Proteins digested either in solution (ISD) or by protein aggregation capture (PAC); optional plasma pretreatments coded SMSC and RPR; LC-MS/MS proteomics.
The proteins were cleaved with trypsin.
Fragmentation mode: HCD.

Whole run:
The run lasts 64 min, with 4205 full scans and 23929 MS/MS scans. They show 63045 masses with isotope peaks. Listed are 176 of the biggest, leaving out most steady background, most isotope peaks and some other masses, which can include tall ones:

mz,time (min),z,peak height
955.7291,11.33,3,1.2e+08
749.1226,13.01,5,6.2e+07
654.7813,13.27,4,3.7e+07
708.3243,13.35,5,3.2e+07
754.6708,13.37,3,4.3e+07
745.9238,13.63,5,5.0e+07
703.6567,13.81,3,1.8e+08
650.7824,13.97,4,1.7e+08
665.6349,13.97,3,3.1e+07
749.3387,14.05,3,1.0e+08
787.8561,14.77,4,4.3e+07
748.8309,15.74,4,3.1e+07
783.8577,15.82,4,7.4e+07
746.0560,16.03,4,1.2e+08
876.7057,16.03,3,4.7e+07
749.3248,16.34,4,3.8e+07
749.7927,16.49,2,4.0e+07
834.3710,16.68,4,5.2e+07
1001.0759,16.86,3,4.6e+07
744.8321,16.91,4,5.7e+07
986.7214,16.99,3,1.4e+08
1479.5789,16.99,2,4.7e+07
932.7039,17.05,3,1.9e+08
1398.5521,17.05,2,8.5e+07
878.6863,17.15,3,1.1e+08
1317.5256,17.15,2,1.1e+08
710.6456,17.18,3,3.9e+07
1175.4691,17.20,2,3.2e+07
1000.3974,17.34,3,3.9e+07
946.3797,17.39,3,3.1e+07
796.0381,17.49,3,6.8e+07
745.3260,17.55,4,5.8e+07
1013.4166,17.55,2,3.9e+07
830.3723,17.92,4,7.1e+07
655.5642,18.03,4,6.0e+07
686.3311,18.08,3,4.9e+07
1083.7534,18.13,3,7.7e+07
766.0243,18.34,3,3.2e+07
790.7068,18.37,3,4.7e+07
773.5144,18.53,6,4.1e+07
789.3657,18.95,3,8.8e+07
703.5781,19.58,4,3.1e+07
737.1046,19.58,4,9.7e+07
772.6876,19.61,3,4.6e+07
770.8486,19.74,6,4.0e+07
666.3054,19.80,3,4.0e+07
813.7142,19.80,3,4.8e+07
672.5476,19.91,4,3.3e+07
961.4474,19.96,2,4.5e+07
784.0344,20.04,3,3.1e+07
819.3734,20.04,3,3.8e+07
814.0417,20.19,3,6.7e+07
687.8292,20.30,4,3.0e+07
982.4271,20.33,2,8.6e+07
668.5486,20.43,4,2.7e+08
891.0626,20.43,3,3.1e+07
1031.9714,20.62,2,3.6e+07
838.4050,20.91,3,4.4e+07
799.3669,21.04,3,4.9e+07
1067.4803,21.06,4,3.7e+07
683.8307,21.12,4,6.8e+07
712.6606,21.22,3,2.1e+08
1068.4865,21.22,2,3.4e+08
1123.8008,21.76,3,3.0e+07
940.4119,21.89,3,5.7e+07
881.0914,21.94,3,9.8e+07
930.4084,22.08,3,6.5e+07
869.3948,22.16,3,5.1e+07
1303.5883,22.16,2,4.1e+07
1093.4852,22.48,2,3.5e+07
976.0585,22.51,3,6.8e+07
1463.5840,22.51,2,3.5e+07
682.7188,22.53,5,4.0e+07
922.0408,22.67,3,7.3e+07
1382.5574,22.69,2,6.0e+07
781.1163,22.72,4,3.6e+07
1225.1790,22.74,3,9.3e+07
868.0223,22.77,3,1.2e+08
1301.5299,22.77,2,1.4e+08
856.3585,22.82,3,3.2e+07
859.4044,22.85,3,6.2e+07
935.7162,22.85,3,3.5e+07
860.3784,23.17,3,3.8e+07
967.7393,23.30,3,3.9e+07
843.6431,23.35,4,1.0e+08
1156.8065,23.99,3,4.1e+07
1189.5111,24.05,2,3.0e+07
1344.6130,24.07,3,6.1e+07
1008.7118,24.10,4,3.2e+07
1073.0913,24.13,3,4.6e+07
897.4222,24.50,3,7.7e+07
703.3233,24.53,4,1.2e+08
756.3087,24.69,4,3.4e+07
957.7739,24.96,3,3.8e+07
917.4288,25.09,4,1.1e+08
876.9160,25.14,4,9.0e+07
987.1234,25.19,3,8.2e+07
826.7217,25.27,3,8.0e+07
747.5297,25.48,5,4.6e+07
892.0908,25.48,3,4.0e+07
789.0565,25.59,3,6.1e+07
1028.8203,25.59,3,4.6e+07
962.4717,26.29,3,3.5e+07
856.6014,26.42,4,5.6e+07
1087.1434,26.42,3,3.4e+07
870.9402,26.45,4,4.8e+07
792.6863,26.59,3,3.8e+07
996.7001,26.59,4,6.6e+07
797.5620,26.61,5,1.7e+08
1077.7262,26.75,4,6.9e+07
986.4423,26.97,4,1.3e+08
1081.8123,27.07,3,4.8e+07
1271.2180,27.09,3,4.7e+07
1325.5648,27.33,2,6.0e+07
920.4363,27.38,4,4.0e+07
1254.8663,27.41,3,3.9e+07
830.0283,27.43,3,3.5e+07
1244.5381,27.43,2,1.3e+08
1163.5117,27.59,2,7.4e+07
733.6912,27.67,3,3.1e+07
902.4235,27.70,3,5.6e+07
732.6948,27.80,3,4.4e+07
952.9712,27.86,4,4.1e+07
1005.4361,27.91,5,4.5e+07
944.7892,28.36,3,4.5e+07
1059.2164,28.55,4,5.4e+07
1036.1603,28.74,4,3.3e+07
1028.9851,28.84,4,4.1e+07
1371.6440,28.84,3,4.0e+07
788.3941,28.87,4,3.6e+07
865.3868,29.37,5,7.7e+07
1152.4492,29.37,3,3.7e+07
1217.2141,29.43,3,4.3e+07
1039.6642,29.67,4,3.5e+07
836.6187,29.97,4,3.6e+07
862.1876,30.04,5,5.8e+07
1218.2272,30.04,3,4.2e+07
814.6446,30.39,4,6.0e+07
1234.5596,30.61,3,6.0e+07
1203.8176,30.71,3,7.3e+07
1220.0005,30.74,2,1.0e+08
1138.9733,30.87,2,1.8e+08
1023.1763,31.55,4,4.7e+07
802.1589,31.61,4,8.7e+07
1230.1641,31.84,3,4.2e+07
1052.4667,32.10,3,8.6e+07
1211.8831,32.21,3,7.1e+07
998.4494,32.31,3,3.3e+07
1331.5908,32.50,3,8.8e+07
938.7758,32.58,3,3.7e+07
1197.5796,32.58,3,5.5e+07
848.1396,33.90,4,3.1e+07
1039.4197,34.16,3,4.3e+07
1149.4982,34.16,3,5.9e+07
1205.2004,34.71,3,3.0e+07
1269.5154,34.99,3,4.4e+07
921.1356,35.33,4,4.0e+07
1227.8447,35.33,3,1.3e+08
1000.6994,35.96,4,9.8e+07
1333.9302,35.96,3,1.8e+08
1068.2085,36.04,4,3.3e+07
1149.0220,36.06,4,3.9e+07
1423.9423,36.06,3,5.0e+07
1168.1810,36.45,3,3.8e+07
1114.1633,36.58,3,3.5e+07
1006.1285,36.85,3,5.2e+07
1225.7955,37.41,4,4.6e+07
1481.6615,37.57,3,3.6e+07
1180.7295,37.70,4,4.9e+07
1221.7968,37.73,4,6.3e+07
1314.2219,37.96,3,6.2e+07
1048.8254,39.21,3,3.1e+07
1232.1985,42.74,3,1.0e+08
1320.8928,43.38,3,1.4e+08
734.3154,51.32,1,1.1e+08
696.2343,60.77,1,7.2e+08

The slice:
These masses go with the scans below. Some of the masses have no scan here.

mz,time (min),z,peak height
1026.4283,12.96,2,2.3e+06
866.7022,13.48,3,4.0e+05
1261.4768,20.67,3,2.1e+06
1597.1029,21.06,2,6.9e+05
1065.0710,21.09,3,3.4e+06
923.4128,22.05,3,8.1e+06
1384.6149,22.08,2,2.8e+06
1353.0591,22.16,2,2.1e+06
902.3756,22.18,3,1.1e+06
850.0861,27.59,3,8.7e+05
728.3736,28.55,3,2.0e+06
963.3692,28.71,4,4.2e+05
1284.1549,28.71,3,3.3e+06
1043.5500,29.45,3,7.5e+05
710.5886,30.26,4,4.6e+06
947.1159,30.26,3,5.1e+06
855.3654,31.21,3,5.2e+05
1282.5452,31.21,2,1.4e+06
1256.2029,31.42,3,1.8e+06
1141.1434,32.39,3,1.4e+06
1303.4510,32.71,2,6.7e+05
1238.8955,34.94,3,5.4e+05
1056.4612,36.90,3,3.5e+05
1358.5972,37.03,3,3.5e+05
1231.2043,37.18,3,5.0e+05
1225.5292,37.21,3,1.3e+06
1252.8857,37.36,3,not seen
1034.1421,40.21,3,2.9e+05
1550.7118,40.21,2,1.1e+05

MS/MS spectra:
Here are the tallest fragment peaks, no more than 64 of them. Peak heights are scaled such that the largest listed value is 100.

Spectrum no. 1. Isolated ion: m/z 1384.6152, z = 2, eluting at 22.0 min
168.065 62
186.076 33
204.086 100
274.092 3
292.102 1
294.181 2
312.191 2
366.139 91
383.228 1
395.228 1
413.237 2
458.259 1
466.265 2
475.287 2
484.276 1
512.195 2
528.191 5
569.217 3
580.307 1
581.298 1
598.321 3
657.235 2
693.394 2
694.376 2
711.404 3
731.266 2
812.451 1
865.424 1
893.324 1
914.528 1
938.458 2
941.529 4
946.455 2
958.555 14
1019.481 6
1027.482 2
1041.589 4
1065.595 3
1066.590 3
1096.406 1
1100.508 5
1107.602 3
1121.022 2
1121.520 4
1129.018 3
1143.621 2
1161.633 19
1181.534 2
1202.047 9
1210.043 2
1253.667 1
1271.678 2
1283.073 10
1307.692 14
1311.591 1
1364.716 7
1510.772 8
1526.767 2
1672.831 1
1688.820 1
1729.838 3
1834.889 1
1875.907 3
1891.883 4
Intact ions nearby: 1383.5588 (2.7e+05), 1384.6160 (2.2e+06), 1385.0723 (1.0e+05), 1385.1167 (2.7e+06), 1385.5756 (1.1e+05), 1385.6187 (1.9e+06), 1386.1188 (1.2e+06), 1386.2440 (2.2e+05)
Leading candidate: TPLTANITK, glycosylated (about 1810 Da of glycan, composition uncertain)
Reliability: 90%
Annotation: [(204.086, "HexNAc oxonium"), (366.139, "HexHexNAc oxonium"), (168.065, "HexNAc-2H2O oxonium"), (186.076, "HexNAc-H2O oxonium"), (1161.633, "Y1"), (958.555, "Y0"), (1307.692, "Y1+Fuc"), (1510.772, "Y2+Fuc"), (1364.716, "Y2"), (528.191, "Hex2HexNAc oxonium"), (711.404, "b7"), (598.321, "b6"), (312.191, "b3"), (1526.767, "Y3"), (466.265, "b5-H2O"), (512.195, "HexHexNAcFuc oxonium"), (413.237, "b4"), (294.181, "b3-H2O"), (694.376, "b7-NH3"), (693.394, "b7-H2O"), (475.287, "y4"), (1688.820, "Y4"), (580.307, "b6-H2O"), (581.298, "b6-NH3"), (484.276, "b5"), (395.228, "b4-H2O"), (458.259, "y4-NH3"), (812.451, "b8"), (383.228, "int. PLTA")]

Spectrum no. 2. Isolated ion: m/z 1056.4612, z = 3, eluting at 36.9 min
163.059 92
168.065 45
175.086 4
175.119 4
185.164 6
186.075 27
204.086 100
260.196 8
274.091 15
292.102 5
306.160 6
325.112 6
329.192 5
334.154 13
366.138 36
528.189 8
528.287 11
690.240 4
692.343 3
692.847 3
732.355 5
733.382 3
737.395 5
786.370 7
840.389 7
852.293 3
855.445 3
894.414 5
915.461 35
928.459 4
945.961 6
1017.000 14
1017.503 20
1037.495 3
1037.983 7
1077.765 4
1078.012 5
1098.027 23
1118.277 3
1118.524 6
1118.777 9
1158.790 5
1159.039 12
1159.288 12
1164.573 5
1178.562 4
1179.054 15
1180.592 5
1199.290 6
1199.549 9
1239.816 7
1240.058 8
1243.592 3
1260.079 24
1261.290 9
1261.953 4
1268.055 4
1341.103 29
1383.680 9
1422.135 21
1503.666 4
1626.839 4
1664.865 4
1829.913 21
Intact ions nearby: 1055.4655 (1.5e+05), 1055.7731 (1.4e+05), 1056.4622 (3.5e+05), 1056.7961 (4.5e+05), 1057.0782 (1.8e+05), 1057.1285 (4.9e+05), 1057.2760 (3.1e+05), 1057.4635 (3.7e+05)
Leading candidate: FWLPHNVTWADLK plus an N-glycan near 1541 Da; its composition is open
Reliability: 90%
Annotation: [(204.086, "HexNAc oxonium"), (168.065, "HexNAc-2H2O oxonium"), (366.138, "HexHexNAc oxonium"), (915.461, "Y1^2"), (186.075, "HexNAc-H2O oxonium"), (1260.079, "Y5^2"), (1098.027, "Y3^2"), (1829.913, "Y1"), (1017.503, "Y2^2 M+1"), (1179.054, "Y4^2"), (1017.000, "Y2^2"), (334.154, "b2"), (260.196, "y2"), (528.189, "Hex2HexNAc oxonium"), (840.389, "Y5^3"), (786.370, "Y4^3"), (306.160, "a2"), (1180.592, "y10"), (1164.573, "b9-NH3"), (732.355, "b12-NH3^2"), (1626.839, "Y0"), (733.382, "y6")]

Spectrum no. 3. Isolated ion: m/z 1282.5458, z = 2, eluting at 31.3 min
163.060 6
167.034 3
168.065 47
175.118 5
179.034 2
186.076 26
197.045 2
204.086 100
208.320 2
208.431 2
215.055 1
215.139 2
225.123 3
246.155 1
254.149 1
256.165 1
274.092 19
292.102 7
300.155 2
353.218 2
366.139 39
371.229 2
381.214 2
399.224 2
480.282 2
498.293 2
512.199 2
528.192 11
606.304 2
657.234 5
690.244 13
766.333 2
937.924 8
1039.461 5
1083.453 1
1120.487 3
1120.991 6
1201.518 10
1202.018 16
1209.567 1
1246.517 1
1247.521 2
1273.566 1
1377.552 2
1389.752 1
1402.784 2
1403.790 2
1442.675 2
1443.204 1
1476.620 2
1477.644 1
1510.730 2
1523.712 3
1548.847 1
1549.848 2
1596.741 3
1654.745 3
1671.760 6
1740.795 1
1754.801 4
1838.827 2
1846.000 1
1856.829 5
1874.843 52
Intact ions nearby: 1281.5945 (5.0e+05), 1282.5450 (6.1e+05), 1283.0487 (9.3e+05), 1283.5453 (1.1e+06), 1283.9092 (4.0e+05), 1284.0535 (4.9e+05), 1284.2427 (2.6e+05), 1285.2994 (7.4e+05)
Leading candidate: ELGVVMYNC(+57.02)SC(+57.02)LAR carrying about 892 Da of N-glycan of unsettled composition
Reliability: 90%
Annotation: [(204.086, "HexNAc oxonium"), (1874.843, "Y1"), (168.065, "HexNAc-2H2O oxonium"), (366.139, "HexHexNAc oxonium"), (186.076, "HexNAc-H2O oxonium"), (1202.018, "Y4^2 M+1"), (528.192, "Hex2HexNAc oxonium"), (1201.518, "Y4^2"), (937.924, "Y1^2"), (1671.760, "Y0"), (1120.991, "Y3^2 M+1"), (1039.461, "Y2^2"), (175.118, "y1"), (1120.487, "Y3^2"), (225.123, "b2-H2O"), (300.155, "b3"), (399.224, "b4"), (766.333, "y6"), (381.214, "b4-H2O"), (498.293, "b5"), (371.229, "a4"), (215.139, "a2"), (606.304, "y5"), (480.282, "b5-H2O"), (246.155, "y2"), (256.165, "int. GVV")]

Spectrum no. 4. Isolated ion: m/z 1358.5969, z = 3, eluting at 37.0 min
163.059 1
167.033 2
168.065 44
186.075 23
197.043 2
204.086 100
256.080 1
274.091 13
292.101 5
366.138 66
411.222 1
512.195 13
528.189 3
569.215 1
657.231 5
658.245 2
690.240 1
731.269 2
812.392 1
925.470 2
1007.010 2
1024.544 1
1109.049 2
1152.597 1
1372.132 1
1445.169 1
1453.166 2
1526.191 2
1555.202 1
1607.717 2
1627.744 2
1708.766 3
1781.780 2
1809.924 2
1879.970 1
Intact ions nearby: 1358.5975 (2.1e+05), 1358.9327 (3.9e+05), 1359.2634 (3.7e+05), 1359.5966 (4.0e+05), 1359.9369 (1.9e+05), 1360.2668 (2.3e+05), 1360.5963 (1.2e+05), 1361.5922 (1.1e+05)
Leading candidate: LN(+2262.81)DTTLQVLNTWYTK with an M+1 precursor
Reliability: 90%
Annotation: [(204.086, "HexNAc oxonium"), (366.138, "HexHexNAc oxonium"), (168.065, "HexNAc-2H2O oxonium"), (186.075, "HexNAc-H2O oxonium"), (512.195, "HexHexNAcFuc oxonium"), (274.091, "NeuAc-H2O oxonium"), (657.231, "HexHexNAcNeuAc oxonium"), (292.101, "NeuAc oxonium"), (528.189, "Hex2HexNAc oxonium"), (1007.010, "Y1^2"), (1809.924, "Y0"), (925.470, "y7"), (1152.597, "y9"), (1024.544, "y8"), (411.222, "y3"), (812.392, "y6")]

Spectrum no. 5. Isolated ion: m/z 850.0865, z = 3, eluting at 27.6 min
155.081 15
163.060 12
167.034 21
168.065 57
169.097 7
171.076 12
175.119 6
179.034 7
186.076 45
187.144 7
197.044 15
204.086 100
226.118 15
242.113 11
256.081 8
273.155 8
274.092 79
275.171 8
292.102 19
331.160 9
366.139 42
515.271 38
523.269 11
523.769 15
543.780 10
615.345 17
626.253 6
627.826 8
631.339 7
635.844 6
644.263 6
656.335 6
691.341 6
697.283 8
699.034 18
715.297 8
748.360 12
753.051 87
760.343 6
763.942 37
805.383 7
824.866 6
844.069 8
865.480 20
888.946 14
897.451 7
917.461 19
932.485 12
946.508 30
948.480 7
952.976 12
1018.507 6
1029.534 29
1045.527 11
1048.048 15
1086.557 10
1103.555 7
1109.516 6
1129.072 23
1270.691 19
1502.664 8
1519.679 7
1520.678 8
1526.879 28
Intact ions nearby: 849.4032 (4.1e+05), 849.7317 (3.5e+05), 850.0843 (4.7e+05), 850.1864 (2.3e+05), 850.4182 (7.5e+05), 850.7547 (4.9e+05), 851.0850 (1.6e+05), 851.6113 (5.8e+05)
Leading candidate: no reliable match

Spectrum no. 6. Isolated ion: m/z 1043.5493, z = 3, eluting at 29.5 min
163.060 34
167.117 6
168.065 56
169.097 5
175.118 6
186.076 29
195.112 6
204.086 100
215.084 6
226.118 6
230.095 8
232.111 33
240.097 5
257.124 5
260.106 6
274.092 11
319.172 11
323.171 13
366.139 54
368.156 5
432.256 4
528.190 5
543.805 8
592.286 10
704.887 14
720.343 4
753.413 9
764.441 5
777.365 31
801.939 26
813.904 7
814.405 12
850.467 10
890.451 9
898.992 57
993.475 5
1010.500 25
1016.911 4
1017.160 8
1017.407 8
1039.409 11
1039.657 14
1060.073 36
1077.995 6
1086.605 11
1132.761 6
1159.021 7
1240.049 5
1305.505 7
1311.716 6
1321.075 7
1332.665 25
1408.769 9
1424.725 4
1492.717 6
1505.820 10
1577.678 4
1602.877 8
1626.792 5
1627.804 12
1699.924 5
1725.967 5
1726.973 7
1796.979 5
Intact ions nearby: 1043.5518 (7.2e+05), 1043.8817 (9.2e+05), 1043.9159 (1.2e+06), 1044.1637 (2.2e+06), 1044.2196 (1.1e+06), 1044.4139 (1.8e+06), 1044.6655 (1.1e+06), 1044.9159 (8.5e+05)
Leading candidate: LQQQQQQQPPQPPPPPPQPPQPQPGPLR
Reliability: 90%
Annotation: [(898.992, "y17^2"), (1060.073, "y20^2"), (801.939, "y15^2"), (1332.665, "b11"), (1010.500, "b8"), (704.887, "y13^2"), (323.171, "int. QPP"), (1086.605, "y10"), (850.467, "y16^2"), (1505.820, "y14"), (753.413, "y14^2"), (1408.769, "y13"), (1602.877, "y15"), (543.805, "y10^2"), (175.118, "y1"), (1311.716, "y12"), (993.475, "b8-NH3"), (1699.924, "y16"), (764.441, "y7"), (1796.979, "y17")]

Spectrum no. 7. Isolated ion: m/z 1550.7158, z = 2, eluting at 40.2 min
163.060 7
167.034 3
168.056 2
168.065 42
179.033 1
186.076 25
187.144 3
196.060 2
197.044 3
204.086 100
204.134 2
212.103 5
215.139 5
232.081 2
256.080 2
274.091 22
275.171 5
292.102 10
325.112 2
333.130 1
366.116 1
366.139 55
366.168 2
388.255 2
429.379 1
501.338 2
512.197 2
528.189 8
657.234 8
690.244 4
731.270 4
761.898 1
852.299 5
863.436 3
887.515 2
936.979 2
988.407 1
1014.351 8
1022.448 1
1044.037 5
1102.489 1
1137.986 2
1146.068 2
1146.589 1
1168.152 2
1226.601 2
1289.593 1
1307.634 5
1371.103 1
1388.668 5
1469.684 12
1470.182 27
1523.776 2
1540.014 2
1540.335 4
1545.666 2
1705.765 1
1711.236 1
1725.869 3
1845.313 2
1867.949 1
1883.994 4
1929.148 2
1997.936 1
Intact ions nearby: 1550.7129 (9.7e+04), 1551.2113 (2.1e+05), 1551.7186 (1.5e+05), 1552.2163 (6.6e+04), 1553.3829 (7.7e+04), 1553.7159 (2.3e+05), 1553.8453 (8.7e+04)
Leading candidate: TLFPNYFNGSEIIIAGK with an N-glycan of about 1216 Da, composition not settled
Reliability: 90%
Annotation: [(204.086, "HexNAc oxonium"), (366.139, "HexHexNAc oxonium"), (168.065, "HexNAc-2H2O oxonium"), (186.076, "HexNAc-H2O oxonium"), (528.189, "Hex2HexNAc oxonium"), (215.139, "b2"), (1307.634, "Y4^2"), (275.171, "y3"), (1044.037, "Y1^2"), (212.103, "int. PN"), (1883.994, "Y0"), (187.144, "a2"), (388.255, "y4"), (1226.601, "Y3^2"), (887.515, "y9"), (501.338, "y5"), (204.134, "y2"), (761.898, "y14^2")]

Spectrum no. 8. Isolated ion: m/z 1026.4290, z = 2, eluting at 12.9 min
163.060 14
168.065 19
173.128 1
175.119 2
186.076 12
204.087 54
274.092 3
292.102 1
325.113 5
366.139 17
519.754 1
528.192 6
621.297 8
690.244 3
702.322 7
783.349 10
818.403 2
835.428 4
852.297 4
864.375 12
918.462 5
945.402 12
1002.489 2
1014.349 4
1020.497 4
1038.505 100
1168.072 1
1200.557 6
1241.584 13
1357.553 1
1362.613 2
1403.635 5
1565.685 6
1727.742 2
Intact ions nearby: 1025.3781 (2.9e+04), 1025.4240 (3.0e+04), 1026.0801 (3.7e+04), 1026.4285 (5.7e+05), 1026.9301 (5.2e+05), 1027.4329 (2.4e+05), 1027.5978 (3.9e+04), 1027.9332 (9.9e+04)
Leading candidate: unidentified

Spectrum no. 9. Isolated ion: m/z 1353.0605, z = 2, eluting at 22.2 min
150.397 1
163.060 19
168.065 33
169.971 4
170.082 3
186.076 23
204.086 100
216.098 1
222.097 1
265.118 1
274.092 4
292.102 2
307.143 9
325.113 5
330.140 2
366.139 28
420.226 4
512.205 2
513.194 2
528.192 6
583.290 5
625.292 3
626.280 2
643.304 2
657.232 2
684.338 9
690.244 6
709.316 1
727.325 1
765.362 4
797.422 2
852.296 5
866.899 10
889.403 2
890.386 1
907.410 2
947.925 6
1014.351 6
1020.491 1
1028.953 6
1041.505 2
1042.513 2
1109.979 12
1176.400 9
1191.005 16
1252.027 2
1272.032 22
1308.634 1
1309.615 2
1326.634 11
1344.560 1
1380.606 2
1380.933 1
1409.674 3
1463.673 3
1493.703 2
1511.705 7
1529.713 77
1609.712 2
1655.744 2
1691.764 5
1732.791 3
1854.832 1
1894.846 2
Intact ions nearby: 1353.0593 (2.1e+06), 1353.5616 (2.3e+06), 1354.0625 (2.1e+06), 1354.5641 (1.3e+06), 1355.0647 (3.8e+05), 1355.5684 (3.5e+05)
Leading candidate: EASQNITYIC(+57.02)K with an N-glycan of about 1378 Da, composition not settled
Reliability: 90%
Annotation: [(204.086, "HexNAc oxonium"), (1529.713, "Y1"), (168.065, "HexNAc-2H2O oxonium"), (366.139, "HexHexNAc oxonium"), (186.076, "HexNAc-H2O oxonium"), (1109.979, "Y5^2"), (1326.634, "Y0"), (866.899, "Y2^2"), (307.143, "y2"), (684.338, "y5"), (1028.953, "Y4^2"), (528.192, "Hex2HexNAc oxonium"), (947.925, "Y3^2"), (583.290, "y4"), (420.226, "y3"), (765.362, "Y1^2"), (1732.791, "Y2"), (625.292, "b6-H2O"), (643.304, "b6"), (797.422, "y6"), (513.194, "b5-NH3"), (512.205, "b5-H2O"), (626.280, "b6-NH3"), (889.403, "b8-H2O"), (330.140, "int. SQN"), (907.410, "b8"), (1894.846, "Y3"), (890.386, "b8-NH3"), (1020.491, "b9"), (216.098, "int. SQ"), (727.325, "b7-NH3"), (265.118, "int. TY")]

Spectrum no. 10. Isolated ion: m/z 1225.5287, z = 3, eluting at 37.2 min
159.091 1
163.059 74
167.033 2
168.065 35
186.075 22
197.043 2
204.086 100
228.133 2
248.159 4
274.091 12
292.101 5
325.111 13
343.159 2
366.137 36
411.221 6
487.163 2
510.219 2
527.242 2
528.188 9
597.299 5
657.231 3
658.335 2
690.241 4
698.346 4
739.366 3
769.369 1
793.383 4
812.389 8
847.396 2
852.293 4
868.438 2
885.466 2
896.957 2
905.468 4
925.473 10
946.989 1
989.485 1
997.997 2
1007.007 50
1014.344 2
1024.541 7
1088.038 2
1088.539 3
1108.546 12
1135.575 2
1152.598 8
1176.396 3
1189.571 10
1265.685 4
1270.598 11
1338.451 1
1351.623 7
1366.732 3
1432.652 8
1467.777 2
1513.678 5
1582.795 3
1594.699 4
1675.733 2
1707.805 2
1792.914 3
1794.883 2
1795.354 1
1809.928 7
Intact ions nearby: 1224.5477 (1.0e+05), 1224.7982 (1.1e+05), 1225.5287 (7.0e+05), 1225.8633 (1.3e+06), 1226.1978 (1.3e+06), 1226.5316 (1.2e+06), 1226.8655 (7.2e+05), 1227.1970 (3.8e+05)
Leading candidate: LNDTTLQVLNTWYTK carrying about 1865 Da of N-glycan of unsettled composition
Reliability: 90%
Annotation: [(204.086, "HexNAc oxonium"), (1007.007, "Y1^2"), (366.137, "HexHexNAc oxonium"), (168.065, "HexNAc-2H2O oxonium"), (186.075, "HexNAc-H2O oxonium"), (1108.546, "Y2^2"), (1270.598, "Y4^2"), (925.473, "y7"), (1189.571, "Y3^2"), (528.188, "Hex2HexNAc oxonium"), (1152.598, "y9"), (812.389, "y6"), (1809.928, "Y0"), (1024.541, "y8"), (1351.623, "Y5^2"), (411.221, "y3"), (597.299, "y4"), (1265.685, "y10"), (793.383, "Y3^3"), (905.468, "Y0^2"), (698.346, "y5"), (248.159, "y2"), (739.366, "Y2^3"), (1366.732, "y11"), (1582.795, "y13"), (228.133, "b2"), (885.466, "b8"), (1135.575, "y9-NH3"), (1467.777, "y12"), (847.396, "Y4^3"), (658.335, "b6"), (527.242, "b5-H2O"), (343.159, "b3"), (868.438, "b8-NH3"), (159.091, "immonium W"), (769.369, "b7-NH3")]

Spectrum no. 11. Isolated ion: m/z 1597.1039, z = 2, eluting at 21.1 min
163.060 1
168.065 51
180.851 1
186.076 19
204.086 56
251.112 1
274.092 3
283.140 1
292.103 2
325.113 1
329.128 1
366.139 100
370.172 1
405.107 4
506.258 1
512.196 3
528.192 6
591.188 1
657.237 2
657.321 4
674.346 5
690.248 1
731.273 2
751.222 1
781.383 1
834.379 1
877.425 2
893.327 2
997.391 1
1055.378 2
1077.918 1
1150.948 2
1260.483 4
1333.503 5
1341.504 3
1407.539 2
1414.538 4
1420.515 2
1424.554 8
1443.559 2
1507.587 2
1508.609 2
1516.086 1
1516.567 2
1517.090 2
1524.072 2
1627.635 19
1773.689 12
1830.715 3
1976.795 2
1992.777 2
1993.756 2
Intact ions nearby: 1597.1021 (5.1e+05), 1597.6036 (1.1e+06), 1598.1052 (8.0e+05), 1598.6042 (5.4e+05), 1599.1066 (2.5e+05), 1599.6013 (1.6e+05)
Leading candidate: DEC(+57.02)WC(+57.02)PANSTGK, glycosylated (about 1769 Da of glycan, composition uncertain)
Reliability: 90%
Annotation: [(366.139, "HexHexNAc oxonium"), (204.086, "HexNAc oxonium"), (168.065, "HexNAc-2H2O oxonium"), (1627.635, "Y1"), (186.076, "HexNAc-H2O oxonium"), (1773.689, "Y1+Fuc"), (1424.554, "Y0"), (528.192, "Hex2HexNAc oxonium"), (674.346, "y7"), (657.321, "y7-NH3"), (405.107, "b3"), (512.196, "HexHexNAcFuc oxonium"), (1830.715, "Y2"), (1976.795, "Y2+Fuc"), (1992.777, "Y3"), (751.222, "b5"), (370.172, "int. PANS"), (283.140, "int. PAN"), (329.128, "int. C(+57.02)PA"), (591.188, "b4"), (1077.918, "Y4^2"), (834.379, "y8"), (506.258, "y5")]

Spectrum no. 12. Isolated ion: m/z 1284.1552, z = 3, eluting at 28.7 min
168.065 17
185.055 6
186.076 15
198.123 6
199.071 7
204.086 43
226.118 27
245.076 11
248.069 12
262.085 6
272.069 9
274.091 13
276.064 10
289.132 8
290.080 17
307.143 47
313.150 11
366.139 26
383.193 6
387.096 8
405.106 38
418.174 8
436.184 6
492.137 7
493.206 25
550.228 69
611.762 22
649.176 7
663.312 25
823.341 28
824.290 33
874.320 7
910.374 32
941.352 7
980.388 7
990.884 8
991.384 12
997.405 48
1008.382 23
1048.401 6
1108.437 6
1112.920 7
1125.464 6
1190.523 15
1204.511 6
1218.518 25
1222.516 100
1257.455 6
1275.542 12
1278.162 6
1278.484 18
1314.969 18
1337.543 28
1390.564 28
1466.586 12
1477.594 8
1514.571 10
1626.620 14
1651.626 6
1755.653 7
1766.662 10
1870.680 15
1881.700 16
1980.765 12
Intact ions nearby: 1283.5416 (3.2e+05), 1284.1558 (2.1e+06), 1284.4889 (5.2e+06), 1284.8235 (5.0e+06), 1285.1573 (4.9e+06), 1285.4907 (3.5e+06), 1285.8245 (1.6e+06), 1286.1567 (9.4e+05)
Leading candidate: DC(+57.02)DGGYRPSPLGDSC(+57.02)EDVDEC(+57.02)EDPQSSC(+57.02)LGGEC(+57.02)K
Reliability: 99%
Annotation: [(1222.516, "y11"), (550.228, "y5"), (997.405, "y9"), (307.143, "y2"), (405.106, "int. C(+57.02)ED"), (824.290, "b7"), (910.374, "y8"), (1390.564, "b13"), (823.341, "y7"), (1337.543, "y12"), (226.118, "int. PQ"), (663.312, "y6"), (1218.518, "b11"), (493.206, "y4"), (1008.382, "b9"), (611.762, "y11^2"), (1278.484, "precursor-NH3^3"), (1314.969, "b23^2"), (290.080, "int. C(+57.02)E"), (1881.700, "b17"), (1190.523, "a11"), (1870.680, "y16"), (1626.620, "y14"), (991.384, "b18^2 M+1"), (1980.765, "b18"), (248.069, "a2"), (1275.542, "b12"), (1466.586, "y13"), (313.150, "int. PQS"), (245.076, "int. ED"), (276.064, "b2"), (1766.662, "b16"), (272.069, "int. C(+57.02)E-H2O"), (990.884, "b18^2"), (387.096, "int. C(+57.02)ED-H2O"), (1477.594, "b14"), (418.174, "y3-H2O"), (289.132, "y2-H2O"), (941.352, "b17^2"), (1755.653, "y15"), (980.388, "a9"), (1112.920, "b20^2"), (492.137, "int. DSC(+57.02)E"), (383.193, "int. PLGD"), (1125.464, "y10"), (262.085, "int. C(+57.02)E-CO"), (1108.437, "y10-NH3"), (436.184, "y3"), (1048.401, "b19^2"), (198.123, "int. PQ-CO"), (1257.455, "b22^2"), (1204.511, "y11-H2O")]

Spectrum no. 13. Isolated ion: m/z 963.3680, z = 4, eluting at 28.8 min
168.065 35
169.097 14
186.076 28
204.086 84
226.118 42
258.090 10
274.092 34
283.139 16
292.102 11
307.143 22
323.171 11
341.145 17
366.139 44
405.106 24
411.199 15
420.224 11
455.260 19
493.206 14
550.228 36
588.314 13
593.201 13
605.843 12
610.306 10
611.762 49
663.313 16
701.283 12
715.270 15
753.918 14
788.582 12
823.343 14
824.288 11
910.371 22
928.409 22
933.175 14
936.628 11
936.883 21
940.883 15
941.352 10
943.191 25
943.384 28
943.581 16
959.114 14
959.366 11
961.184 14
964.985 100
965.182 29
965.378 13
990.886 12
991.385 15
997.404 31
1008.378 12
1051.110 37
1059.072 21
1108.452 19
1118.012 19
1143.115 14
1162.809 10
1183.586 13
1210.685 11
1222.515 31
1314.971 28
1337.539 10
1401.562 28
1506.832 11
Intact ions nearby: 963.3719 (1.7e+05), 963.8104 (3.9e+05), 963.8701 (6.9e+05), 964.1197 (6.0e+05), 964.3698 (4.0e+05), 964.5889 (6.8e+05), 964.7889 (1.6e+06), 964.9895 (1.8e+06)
The same neutral mass as scan 12, in a different charge state and at about the same time. The peaks in common include that scan's y5, y6, y7, y8, y9, y11, y11^2 and y12.
Leading candidate: DC(+57.02)DGGYRPSPLGDSC(+57.02)EDVDEC(+57.02)EDPQSSC(+57.02)LGGEC(+57.02)K
Reliability: 90%
Annotation: [(611.762, "y11^2"), (550.228, "y5"), (1222.515, "y11"), (997.404, "y9"), (1314.971, "b23^2"), (405.106, "int. C(+57.02)ED"), (307.143, "y2"), (910.371, "y8"), (341.145, "int. DPQ"), (663.313, "y6"), (991.385, "b18^2 M+1"), (959.114, "precursor-NH3^4"), (823.343, "y7"), (493.206, "y4"), (1008.378, "b9"), (990.886, "b18^2"), (959.366, "precursor-NH3^4 M+1"), (1337.539, "y12"), (941.352, "b17^2")]

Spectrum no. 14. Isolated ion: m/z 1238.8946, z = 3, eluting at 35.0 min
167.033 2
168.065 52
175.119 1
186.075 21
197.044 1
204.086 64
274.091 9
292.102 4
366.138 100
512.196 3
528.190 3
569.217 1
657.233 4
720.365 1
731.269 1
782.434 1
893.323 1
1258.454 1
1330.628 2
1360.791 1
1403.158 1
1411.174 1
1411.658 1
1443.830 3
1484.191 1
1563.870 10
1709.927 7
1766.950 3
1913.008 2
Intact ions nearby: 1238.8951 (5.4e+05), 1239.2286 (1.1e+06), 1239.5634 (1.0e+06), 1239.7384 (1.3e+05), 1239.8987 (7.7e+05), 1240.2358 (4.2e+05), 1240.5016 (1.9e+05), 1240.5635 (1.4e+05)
Leading candidate: unknown

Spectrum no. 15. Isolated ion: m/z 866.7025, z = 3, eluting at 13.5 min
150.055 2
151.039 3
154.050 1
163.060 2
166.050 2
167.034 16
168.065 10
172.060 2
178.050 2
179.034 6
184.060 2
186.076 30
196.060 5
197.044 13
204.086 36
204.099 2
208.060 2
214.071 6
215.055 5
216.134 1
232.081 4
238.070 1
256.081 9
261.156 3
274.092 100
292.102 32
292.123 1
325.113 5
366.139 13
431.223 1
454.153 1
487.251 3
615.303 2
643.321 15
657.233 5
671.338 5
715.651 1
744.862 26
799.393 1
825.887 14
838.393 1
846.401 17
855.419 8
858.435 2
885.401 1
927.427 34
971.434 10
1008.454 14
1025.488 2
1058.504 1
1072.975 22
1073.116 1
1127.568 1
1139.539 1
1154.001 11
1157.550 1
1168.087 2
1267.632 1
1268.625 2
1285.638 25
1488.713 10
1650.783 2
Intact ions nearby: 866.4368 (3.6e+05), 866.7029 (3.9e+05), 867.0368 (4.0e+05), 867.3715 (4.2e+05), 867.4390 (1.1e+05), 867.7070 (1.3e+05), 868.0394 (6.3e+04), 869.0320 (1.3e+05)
Leading candidate: ASGSKPSPSPENK with O-linked sugar of composition HexNAc2Hex2NeuAc2 (+1312.455 Da) (unlocalised)
Reliability: 90%
Annotation: [(274.092, "NeuAc-H2O oxonium"), (204.086, "HexNAc oxonium"), (292.102, "NeuAc oxonium"), (186.076, "HexNAc-H2O oxonium"), (744.862, "Y1^2"), (1285.638, "Y0"), (643.321, "Y0^2"), (1008.454, "b11-NH3"), (366.139, "HexHexNAc oxonium"), (1488.713, "Y1"), (168.065, "HexNAc-2H2O oxonium"), (855.419, "y8"), (671.338, "y6"), (657.233, "HexHexNAcNeuAc oxonium"), (487.251, "y4"), (261.156, "y2"), (615.303, "b7"), (1025.488, "b11"), (799.393, "b9"), (1139.539, "b12"), (216.134, "int. SK"), (838.393, "y8-NH3"), (431.223, "b5"), (1127.568, "y11")]

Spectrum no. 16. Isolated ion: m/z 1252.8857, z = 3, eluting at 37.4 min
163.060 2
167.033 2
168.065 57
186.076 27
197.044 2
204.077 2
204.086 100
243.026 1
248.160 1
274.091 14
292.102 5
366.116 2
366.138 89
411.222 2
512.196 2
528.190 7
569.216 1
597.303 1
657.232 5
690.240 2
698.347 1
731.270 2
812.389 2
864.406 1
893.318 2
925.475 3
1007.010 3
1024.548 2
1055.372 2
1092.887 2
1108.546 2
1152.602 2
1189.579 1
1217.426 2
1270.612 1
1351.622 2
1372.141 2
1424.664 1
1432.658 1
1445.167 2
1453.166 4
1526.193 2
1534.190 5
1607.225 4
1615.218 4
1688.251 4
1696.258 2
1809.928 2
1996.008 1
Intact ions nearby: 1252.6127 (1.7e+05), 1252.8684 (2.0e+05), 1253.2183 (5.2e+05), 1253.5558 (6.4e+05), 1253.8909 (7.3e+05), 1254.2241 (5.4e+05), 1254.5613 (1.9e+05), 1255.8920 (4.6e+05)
Leading candidate: LNDTTLQVLNTWYTK carrying about 1947 Da of N-glycan of unsettled composition
Reliability: 90%
Annotation: [(204.086, "HexNAc oxonium"), (366.138, "HexHexNAc oxonium"), (168.065, "HexNAc-2H2O oxonium"), (186.076, "HexNAc-H2O oxonium"), (528.190, "Hex2HexNAc oxonium"), (1007.010, "Y1^2"), (925.475, "y7"), (1809.928, "Y0"), (1108.546, "Y2^2"), (1152.602, "y9"), (812.389, "y6"), (1351.622, "Y5^2"), (1024.548, "y8"), (411.222, "y3"), (698.347, "y5"), (248.160, "y2"), (597.303, "y4"), (1270.612, "Y4^2"), (1189.579, "Y3^2")]

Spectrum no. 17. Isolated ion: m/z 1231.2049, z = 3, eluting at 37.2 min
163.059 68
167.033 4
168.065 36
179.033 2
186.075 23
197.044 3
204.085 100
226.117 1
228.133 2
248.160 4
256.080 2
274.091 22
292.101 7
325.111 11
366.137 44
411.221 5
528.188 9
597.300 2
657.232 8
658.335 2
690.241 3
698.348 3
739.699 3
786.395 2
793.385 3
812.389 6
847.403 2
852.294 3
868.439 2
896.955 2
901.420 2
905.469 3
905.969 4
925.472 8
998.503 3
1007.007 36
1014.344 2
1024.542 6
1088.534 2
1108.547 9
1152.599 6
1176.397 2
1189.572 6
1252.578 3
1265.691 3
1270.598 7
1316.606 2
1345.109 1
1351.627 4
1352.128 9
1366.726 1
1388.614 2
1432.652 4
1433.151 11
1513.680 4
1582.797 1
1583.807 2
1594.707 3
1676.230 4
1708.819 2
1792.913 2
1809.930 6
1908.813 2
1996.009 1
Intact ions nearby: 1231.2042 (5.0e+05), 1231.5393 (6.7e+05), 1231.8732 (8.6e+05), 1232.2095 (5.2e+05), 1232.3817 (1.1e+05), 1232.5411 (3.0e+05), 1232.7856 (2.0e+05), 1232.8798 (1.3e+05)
Leading candidate: LNDTTLQVLNTWYTK, glycosylated (about 1882 Da of glycan, composition uncertain)
Reliability: 90%
Annotation: [(204.085, "HexNAc oxonium"), (366.137, "HexHexNAc oxonium"), (1007.007, "Y1^2"), (168.065, "HexNAc-2H2O oxonium"), (186.075, "HexNAc-H2O oxonium"), (274.091, "NeuAc-H2O oxonium"), (528.188, "Hex2HexNAc oxonium"), (1352.128, "Y5^2 M+1"), (1108.547, "Y2^2"), (925.472, "y7"), (657.232, "HexHexNAcNeuAc oxonium"), (292.101, "NeuAc oxonium"), (1270.598, "Y4^2"), (812.389, "y6"), (1152.599, "y9"), (1024.542, "y8"), (1189.572, "Y3^2"), (1809.930, "Y0"), (411.221, "y3"), (1351.627, "Y5^2"), (905.969, "Y0^2 M+1"), (248.160, "y2"), (1265.691, "y10"), (905.469, "Y0^2"), (793.385, "Y3^3"), (698.348, "y5"), (597.300, "y4"), (1583.807, "y13 M+1"), (228.133, "b2"), (658.335, "b6"), (847.403, "Y4^3"), (868.439, "b8-NH3"), (786.395, "b7"), (901.420, "Y5^3"), (1366.726, "y11"), (1582.797, "y13")]

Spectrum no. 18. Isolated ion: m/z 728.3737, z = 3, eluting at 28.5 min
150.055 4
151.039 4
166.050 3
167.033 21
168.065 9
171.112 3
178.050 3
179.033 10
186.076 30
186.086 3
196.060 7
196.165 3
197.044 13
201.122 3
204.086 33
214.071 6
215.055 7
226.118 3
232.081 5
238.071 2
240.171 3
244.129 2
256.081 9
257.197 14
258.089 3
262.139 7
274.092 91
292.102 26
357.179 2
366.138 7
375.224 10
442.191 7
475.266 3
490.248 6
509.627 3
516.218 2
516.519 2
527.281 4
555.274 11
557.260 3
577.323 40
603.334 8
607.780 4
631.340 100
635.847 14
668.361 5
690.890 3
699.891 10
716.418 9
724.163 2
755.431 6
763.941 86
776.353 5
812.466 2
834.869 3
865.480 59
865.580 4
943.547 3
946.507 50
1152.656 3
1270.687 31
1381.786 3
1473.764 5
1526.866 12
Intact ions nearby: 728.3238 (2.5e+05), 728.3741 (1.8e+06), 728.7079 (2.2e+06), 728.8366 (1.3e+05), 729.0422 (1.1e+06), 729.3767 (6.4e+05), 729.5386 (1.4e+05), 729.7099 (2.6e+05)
Leading candidate: KKPT(+656.23)ENIIIDLDK
Reliability: 90%
Annotation: [(274.092, "NeuAc-H2O oxonium"), (763.941, "Y0^2"), (865.480, "Y1^2"), (577.323, "Y1^3"), (204.086, "HexNAc oxonium"), (1270.687, "y11"), (186.076, "HexNAc-H2O oxonium"), (292.102, "NeuAc oxonium"), (257.197, "b2"), (635.847, "y11^2"), (1526.866, "Y0"), (555.274, "int. PTENI"), (699.891, "y12^2"), (375.224, "y3"), (168.065, "HexNAc-2H2O oxonium"), (716.418, "y6"), (603.334, "y5"), (366.138, "HexHexNAc oxonium"), (442.191, "int. PTEN"), (262.139, "y2"), (490.248, "y4"), (668.361, "int. PTENII"), (690.890, "b12^2"), (1152.656, "b10"), (943.547, "y8"), (240.171, "b2-NH3"), (509.627, "Y0^3"), (244.129, "y2-H2O"), (357.179, "int. ENI")]

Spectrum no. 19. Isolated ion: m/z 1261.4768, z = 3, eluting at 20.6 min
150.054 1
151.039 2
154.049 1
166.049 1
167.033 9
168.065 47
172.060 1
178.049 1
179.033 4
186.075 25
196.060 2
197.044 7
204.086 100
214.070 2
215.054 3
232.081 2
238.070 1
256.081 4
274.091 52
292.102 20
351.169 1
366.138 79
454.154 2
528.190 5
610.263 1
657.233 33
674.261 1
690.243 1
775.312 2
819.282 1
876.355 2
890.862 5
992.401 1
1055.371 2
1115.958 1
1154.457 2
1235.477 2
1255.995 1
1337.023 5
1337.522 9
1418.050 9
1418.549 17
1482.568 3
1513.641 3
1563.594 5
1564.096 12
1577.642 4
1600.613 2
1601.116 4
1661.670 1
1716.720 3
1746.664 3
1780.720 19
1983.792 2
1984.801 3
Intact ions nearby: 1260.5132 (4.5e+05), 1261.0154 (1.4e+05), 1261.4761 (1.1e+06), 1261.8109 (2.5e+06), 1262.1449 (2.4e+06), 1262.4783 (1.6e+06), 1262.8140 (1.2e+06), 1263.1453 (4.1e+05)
Leading candidate: ISEEN(+2204.77)ETTC(+57.02)YM(+15.99)GK
Reliability: 90%
Annotation: [(204.086, "HexNAc oxonium"), (366.138, "HexHexNAc oxonium"), (274.091, "NeuAc-H2O oxonium"), (168.065, "HexNAc-2H2O oxonium"), (657.233, "HexHexNAcNeuAc oxonium"), (186.075, "HexNAc-H2O oxonium"), (292.102, "NeuAc oxonium"), (1780.720, "Y1"), (890.862, "Y1^2"), (528.190, "Hex2HexNAc oxonium"), (1577.642, "Y0"), (1984.801, "Y2 M+1"), (1235.477, "Y5^2"), (1154.457, "Y4^2"), (1983.792, "Y2"), (775.312, "y6"), (876.355, "y7"), (674.261, "y5"), (610.263, "y5-CH4SO"), (992.401, "Y2^2"), (351.169, "y3")]

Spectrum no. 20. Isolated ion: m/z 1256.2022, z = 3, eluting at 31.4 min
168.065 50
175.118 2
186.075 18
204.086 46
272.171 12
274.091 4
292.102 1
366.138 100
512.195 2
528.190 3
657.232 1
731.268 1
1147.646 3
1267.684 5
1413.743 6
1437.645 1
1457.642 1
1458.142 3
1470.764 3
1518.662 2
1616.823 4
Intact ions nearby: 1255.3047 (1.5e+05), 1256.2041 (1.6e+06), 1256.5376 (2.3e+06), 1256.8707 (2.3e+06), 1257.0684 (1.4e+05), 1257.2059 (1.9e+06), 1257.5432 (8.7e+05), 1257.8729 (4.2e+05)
Leading candidate: none found

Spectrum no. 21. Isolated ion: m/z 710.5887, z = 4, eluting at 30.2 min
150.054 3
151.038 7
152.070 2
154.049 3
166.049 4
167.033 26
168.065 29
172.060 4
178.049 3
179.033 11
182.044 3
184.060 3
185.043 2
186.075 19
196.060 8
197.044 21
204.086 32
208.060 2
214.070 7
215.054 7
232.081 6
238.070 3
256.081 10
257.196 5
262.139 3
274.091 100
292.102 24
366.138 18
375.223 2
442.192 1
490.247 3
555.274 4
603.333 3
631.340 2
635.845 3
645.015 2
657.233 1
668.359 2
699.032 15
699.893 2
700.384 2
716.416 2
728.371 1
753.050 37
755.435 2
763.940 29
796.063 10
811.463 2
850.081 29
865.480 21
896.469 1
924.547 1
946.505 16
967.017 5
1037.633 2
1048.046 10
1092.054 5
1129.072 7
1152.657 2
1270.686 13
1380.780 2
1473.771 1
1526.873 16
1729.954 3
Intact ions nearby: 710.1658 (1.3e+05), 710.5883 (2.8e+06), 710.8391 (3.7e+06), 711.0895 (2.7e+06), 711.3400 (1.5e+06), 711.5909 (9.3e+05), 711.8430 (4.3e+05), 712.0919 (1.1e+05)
Leading candidate: KKPT(+1312.46)ENIIIDLDK
Reliability: 90%
Annotation: [(274.091, "NeuAc-H2O oxonium"), (204.086, "HexNAc oxonium"), (168.065, "HexNAc-2H2O oxonium"), (763.940, "Y0^2"), (292.102, "NeuAc oxonium"), (865.480, "Y1^2"), (186.075, "HexNAc-H2O oxonium"), (366.138, "HexHexNAc oxonium"), (1526.873, "Y0"), (1270.686, "y11"), (257.196, "b2"), (555.274, "int. PTENI"), (490.247, "y4"), (262.139, "y2"), (603.333, "y5"), (1729.954, "Y1"), (635.845, "y11^2"), (375.223, "y3"), (1380.780, "b12"), (1152.657, "b10"), (716.416, "y6"), (668.359, "int. PTENII"), (699.893, "y12^2"), (811.463, "b7"), (1037.633, "b9"), (657.233, "HexHexNAcNeuAc oxonium"), (442.192, "int. PTEN"), (924.547, "b8")]

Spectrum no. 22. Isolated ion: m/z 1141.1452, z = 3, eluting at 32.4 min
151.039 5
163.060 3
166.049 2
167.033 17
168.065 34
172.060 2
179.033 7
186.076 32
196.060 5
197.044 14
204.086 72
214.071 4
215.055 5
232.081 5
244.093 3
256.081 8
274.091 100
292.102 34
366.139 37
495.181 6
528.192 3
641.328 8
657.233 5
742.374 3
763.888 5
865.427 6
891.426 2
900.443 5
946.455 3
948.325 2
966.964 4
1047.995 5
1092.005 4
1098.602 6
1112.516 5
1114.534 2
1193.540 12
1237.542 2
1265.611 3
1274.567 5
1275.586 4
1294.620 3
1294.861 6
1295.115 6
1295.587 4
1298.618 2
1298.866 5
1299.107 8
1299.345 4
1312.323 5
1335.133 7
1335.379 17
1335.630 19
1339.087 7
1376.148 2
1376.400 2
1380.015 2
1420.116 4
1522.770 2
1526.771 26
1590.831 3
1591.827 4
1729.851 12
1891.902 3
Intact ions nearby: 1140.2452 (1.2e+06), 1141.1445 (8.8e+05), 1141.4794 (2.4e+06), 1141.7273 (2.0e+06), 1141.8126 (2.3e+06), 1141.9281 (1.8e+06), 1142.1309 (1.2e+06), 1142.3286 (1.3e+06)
Leading candidate: unassigned

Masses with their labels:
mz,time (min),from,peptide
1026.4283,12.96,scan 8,no label
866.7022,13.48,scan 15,ASGSKPSPSPENK with O-linked sugar of composition HexNAc2Hex2NeuAc2 (+1312.455 Da); the site is not settled
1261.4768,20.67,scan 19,ISEEN(+2204.77)ETTC(+57.02)YM(+15.99)GK
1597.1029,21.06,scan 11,"DEC(+57.02)WC(+57.02)PANSTGK with an N-glycan of about 1769 Da, composition not settled"
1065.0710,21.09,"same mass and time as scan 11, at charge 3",DEC(+57.02)WC(+57.02)PANSTGK plus an N-glycan near 1769 Da; its composition is open
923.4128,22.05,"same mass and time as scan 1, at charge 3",TPLTANITK plus an N-glycan near 1810 Da; its composition is open
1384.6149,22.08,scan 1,"TPLTANITK, glycosylated (about 1810 Da of glycan, composition uncertain)"
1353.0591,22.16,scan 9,"EASQNITYIC(+57.02)K, glycosylated (about 1378 Da of glycan, composition uncertain)"
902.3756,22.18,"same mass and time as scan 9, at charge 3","EASQNITYIC(+57.02)K, glycosylated (about 1378 Da of glycan, composition uncertain)"
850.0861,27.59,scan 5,no label
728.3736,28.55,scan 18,KKPT(+656.23)ENIIIDLDK
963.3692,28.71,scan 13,DC(+57.02)DGGYRPSPLGDSC(+57.02)EDVDEC(+57.02)EDPQSSC(+57.02)LGGEC(+57.02)K
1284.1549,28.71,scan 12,DC(+57.02)DGGYRPSPLGDSC(+57.02)EDVDEC(+57.02)EDPQSSC(+57.02)LGGEC(+57.02)K
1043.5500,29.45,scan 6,LQQQQQQQPPQPPPPPPQPPQPQPGPLR
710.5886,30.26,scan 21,KKPT(+1312.46)ENIIIDLDK
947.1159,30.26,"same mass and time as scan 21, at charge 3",KKPT(+1312.46)ENIIIDLDK
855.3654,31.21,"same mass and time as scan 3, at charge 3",ELGVVMYNC(+57.02)SC(+57.02)LAR plus an N-glycan near 892 Da; its composition is open
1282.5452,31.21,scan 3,ELGVVMYNC(+57.02)SC(+57.02)LAR carrying about 892 Da of N-glycan of unsettled composition
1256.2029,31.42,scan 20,no label
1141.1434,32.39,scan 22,no label
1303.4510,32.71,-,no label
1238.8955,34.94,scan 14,no label
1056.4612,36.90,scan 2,FWLPHNVTWADLK plus an N-glycan near 1541 Da; its composition is open
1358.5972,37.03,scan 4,LN(+2262.81)DTTLQVLNTWYTK with an M+1 precursor
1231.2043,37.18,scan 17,"LNDTTLQVLNTWYTK, glycosylated (about 1882 Da of glycan, composition uncertain)"
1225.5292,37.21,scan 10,LNDTTLQVLNTWYTK carrying about 1865 Da of N-glycan of unsettled composition
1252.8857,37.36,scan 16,"LNDTTLQVLNTWYTK, glycosylated (about 1947 Da of glycan, composition uncertain)"
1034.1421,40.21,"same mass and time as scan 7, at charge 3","TLFPNYFNGSEIIIAGK with an N-glycan of about 1216 Da, composition not settled"
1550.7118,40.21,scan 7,TLFPNYFNGSEIIIAGK plus an N-glycan near 1216 Da; its composition is open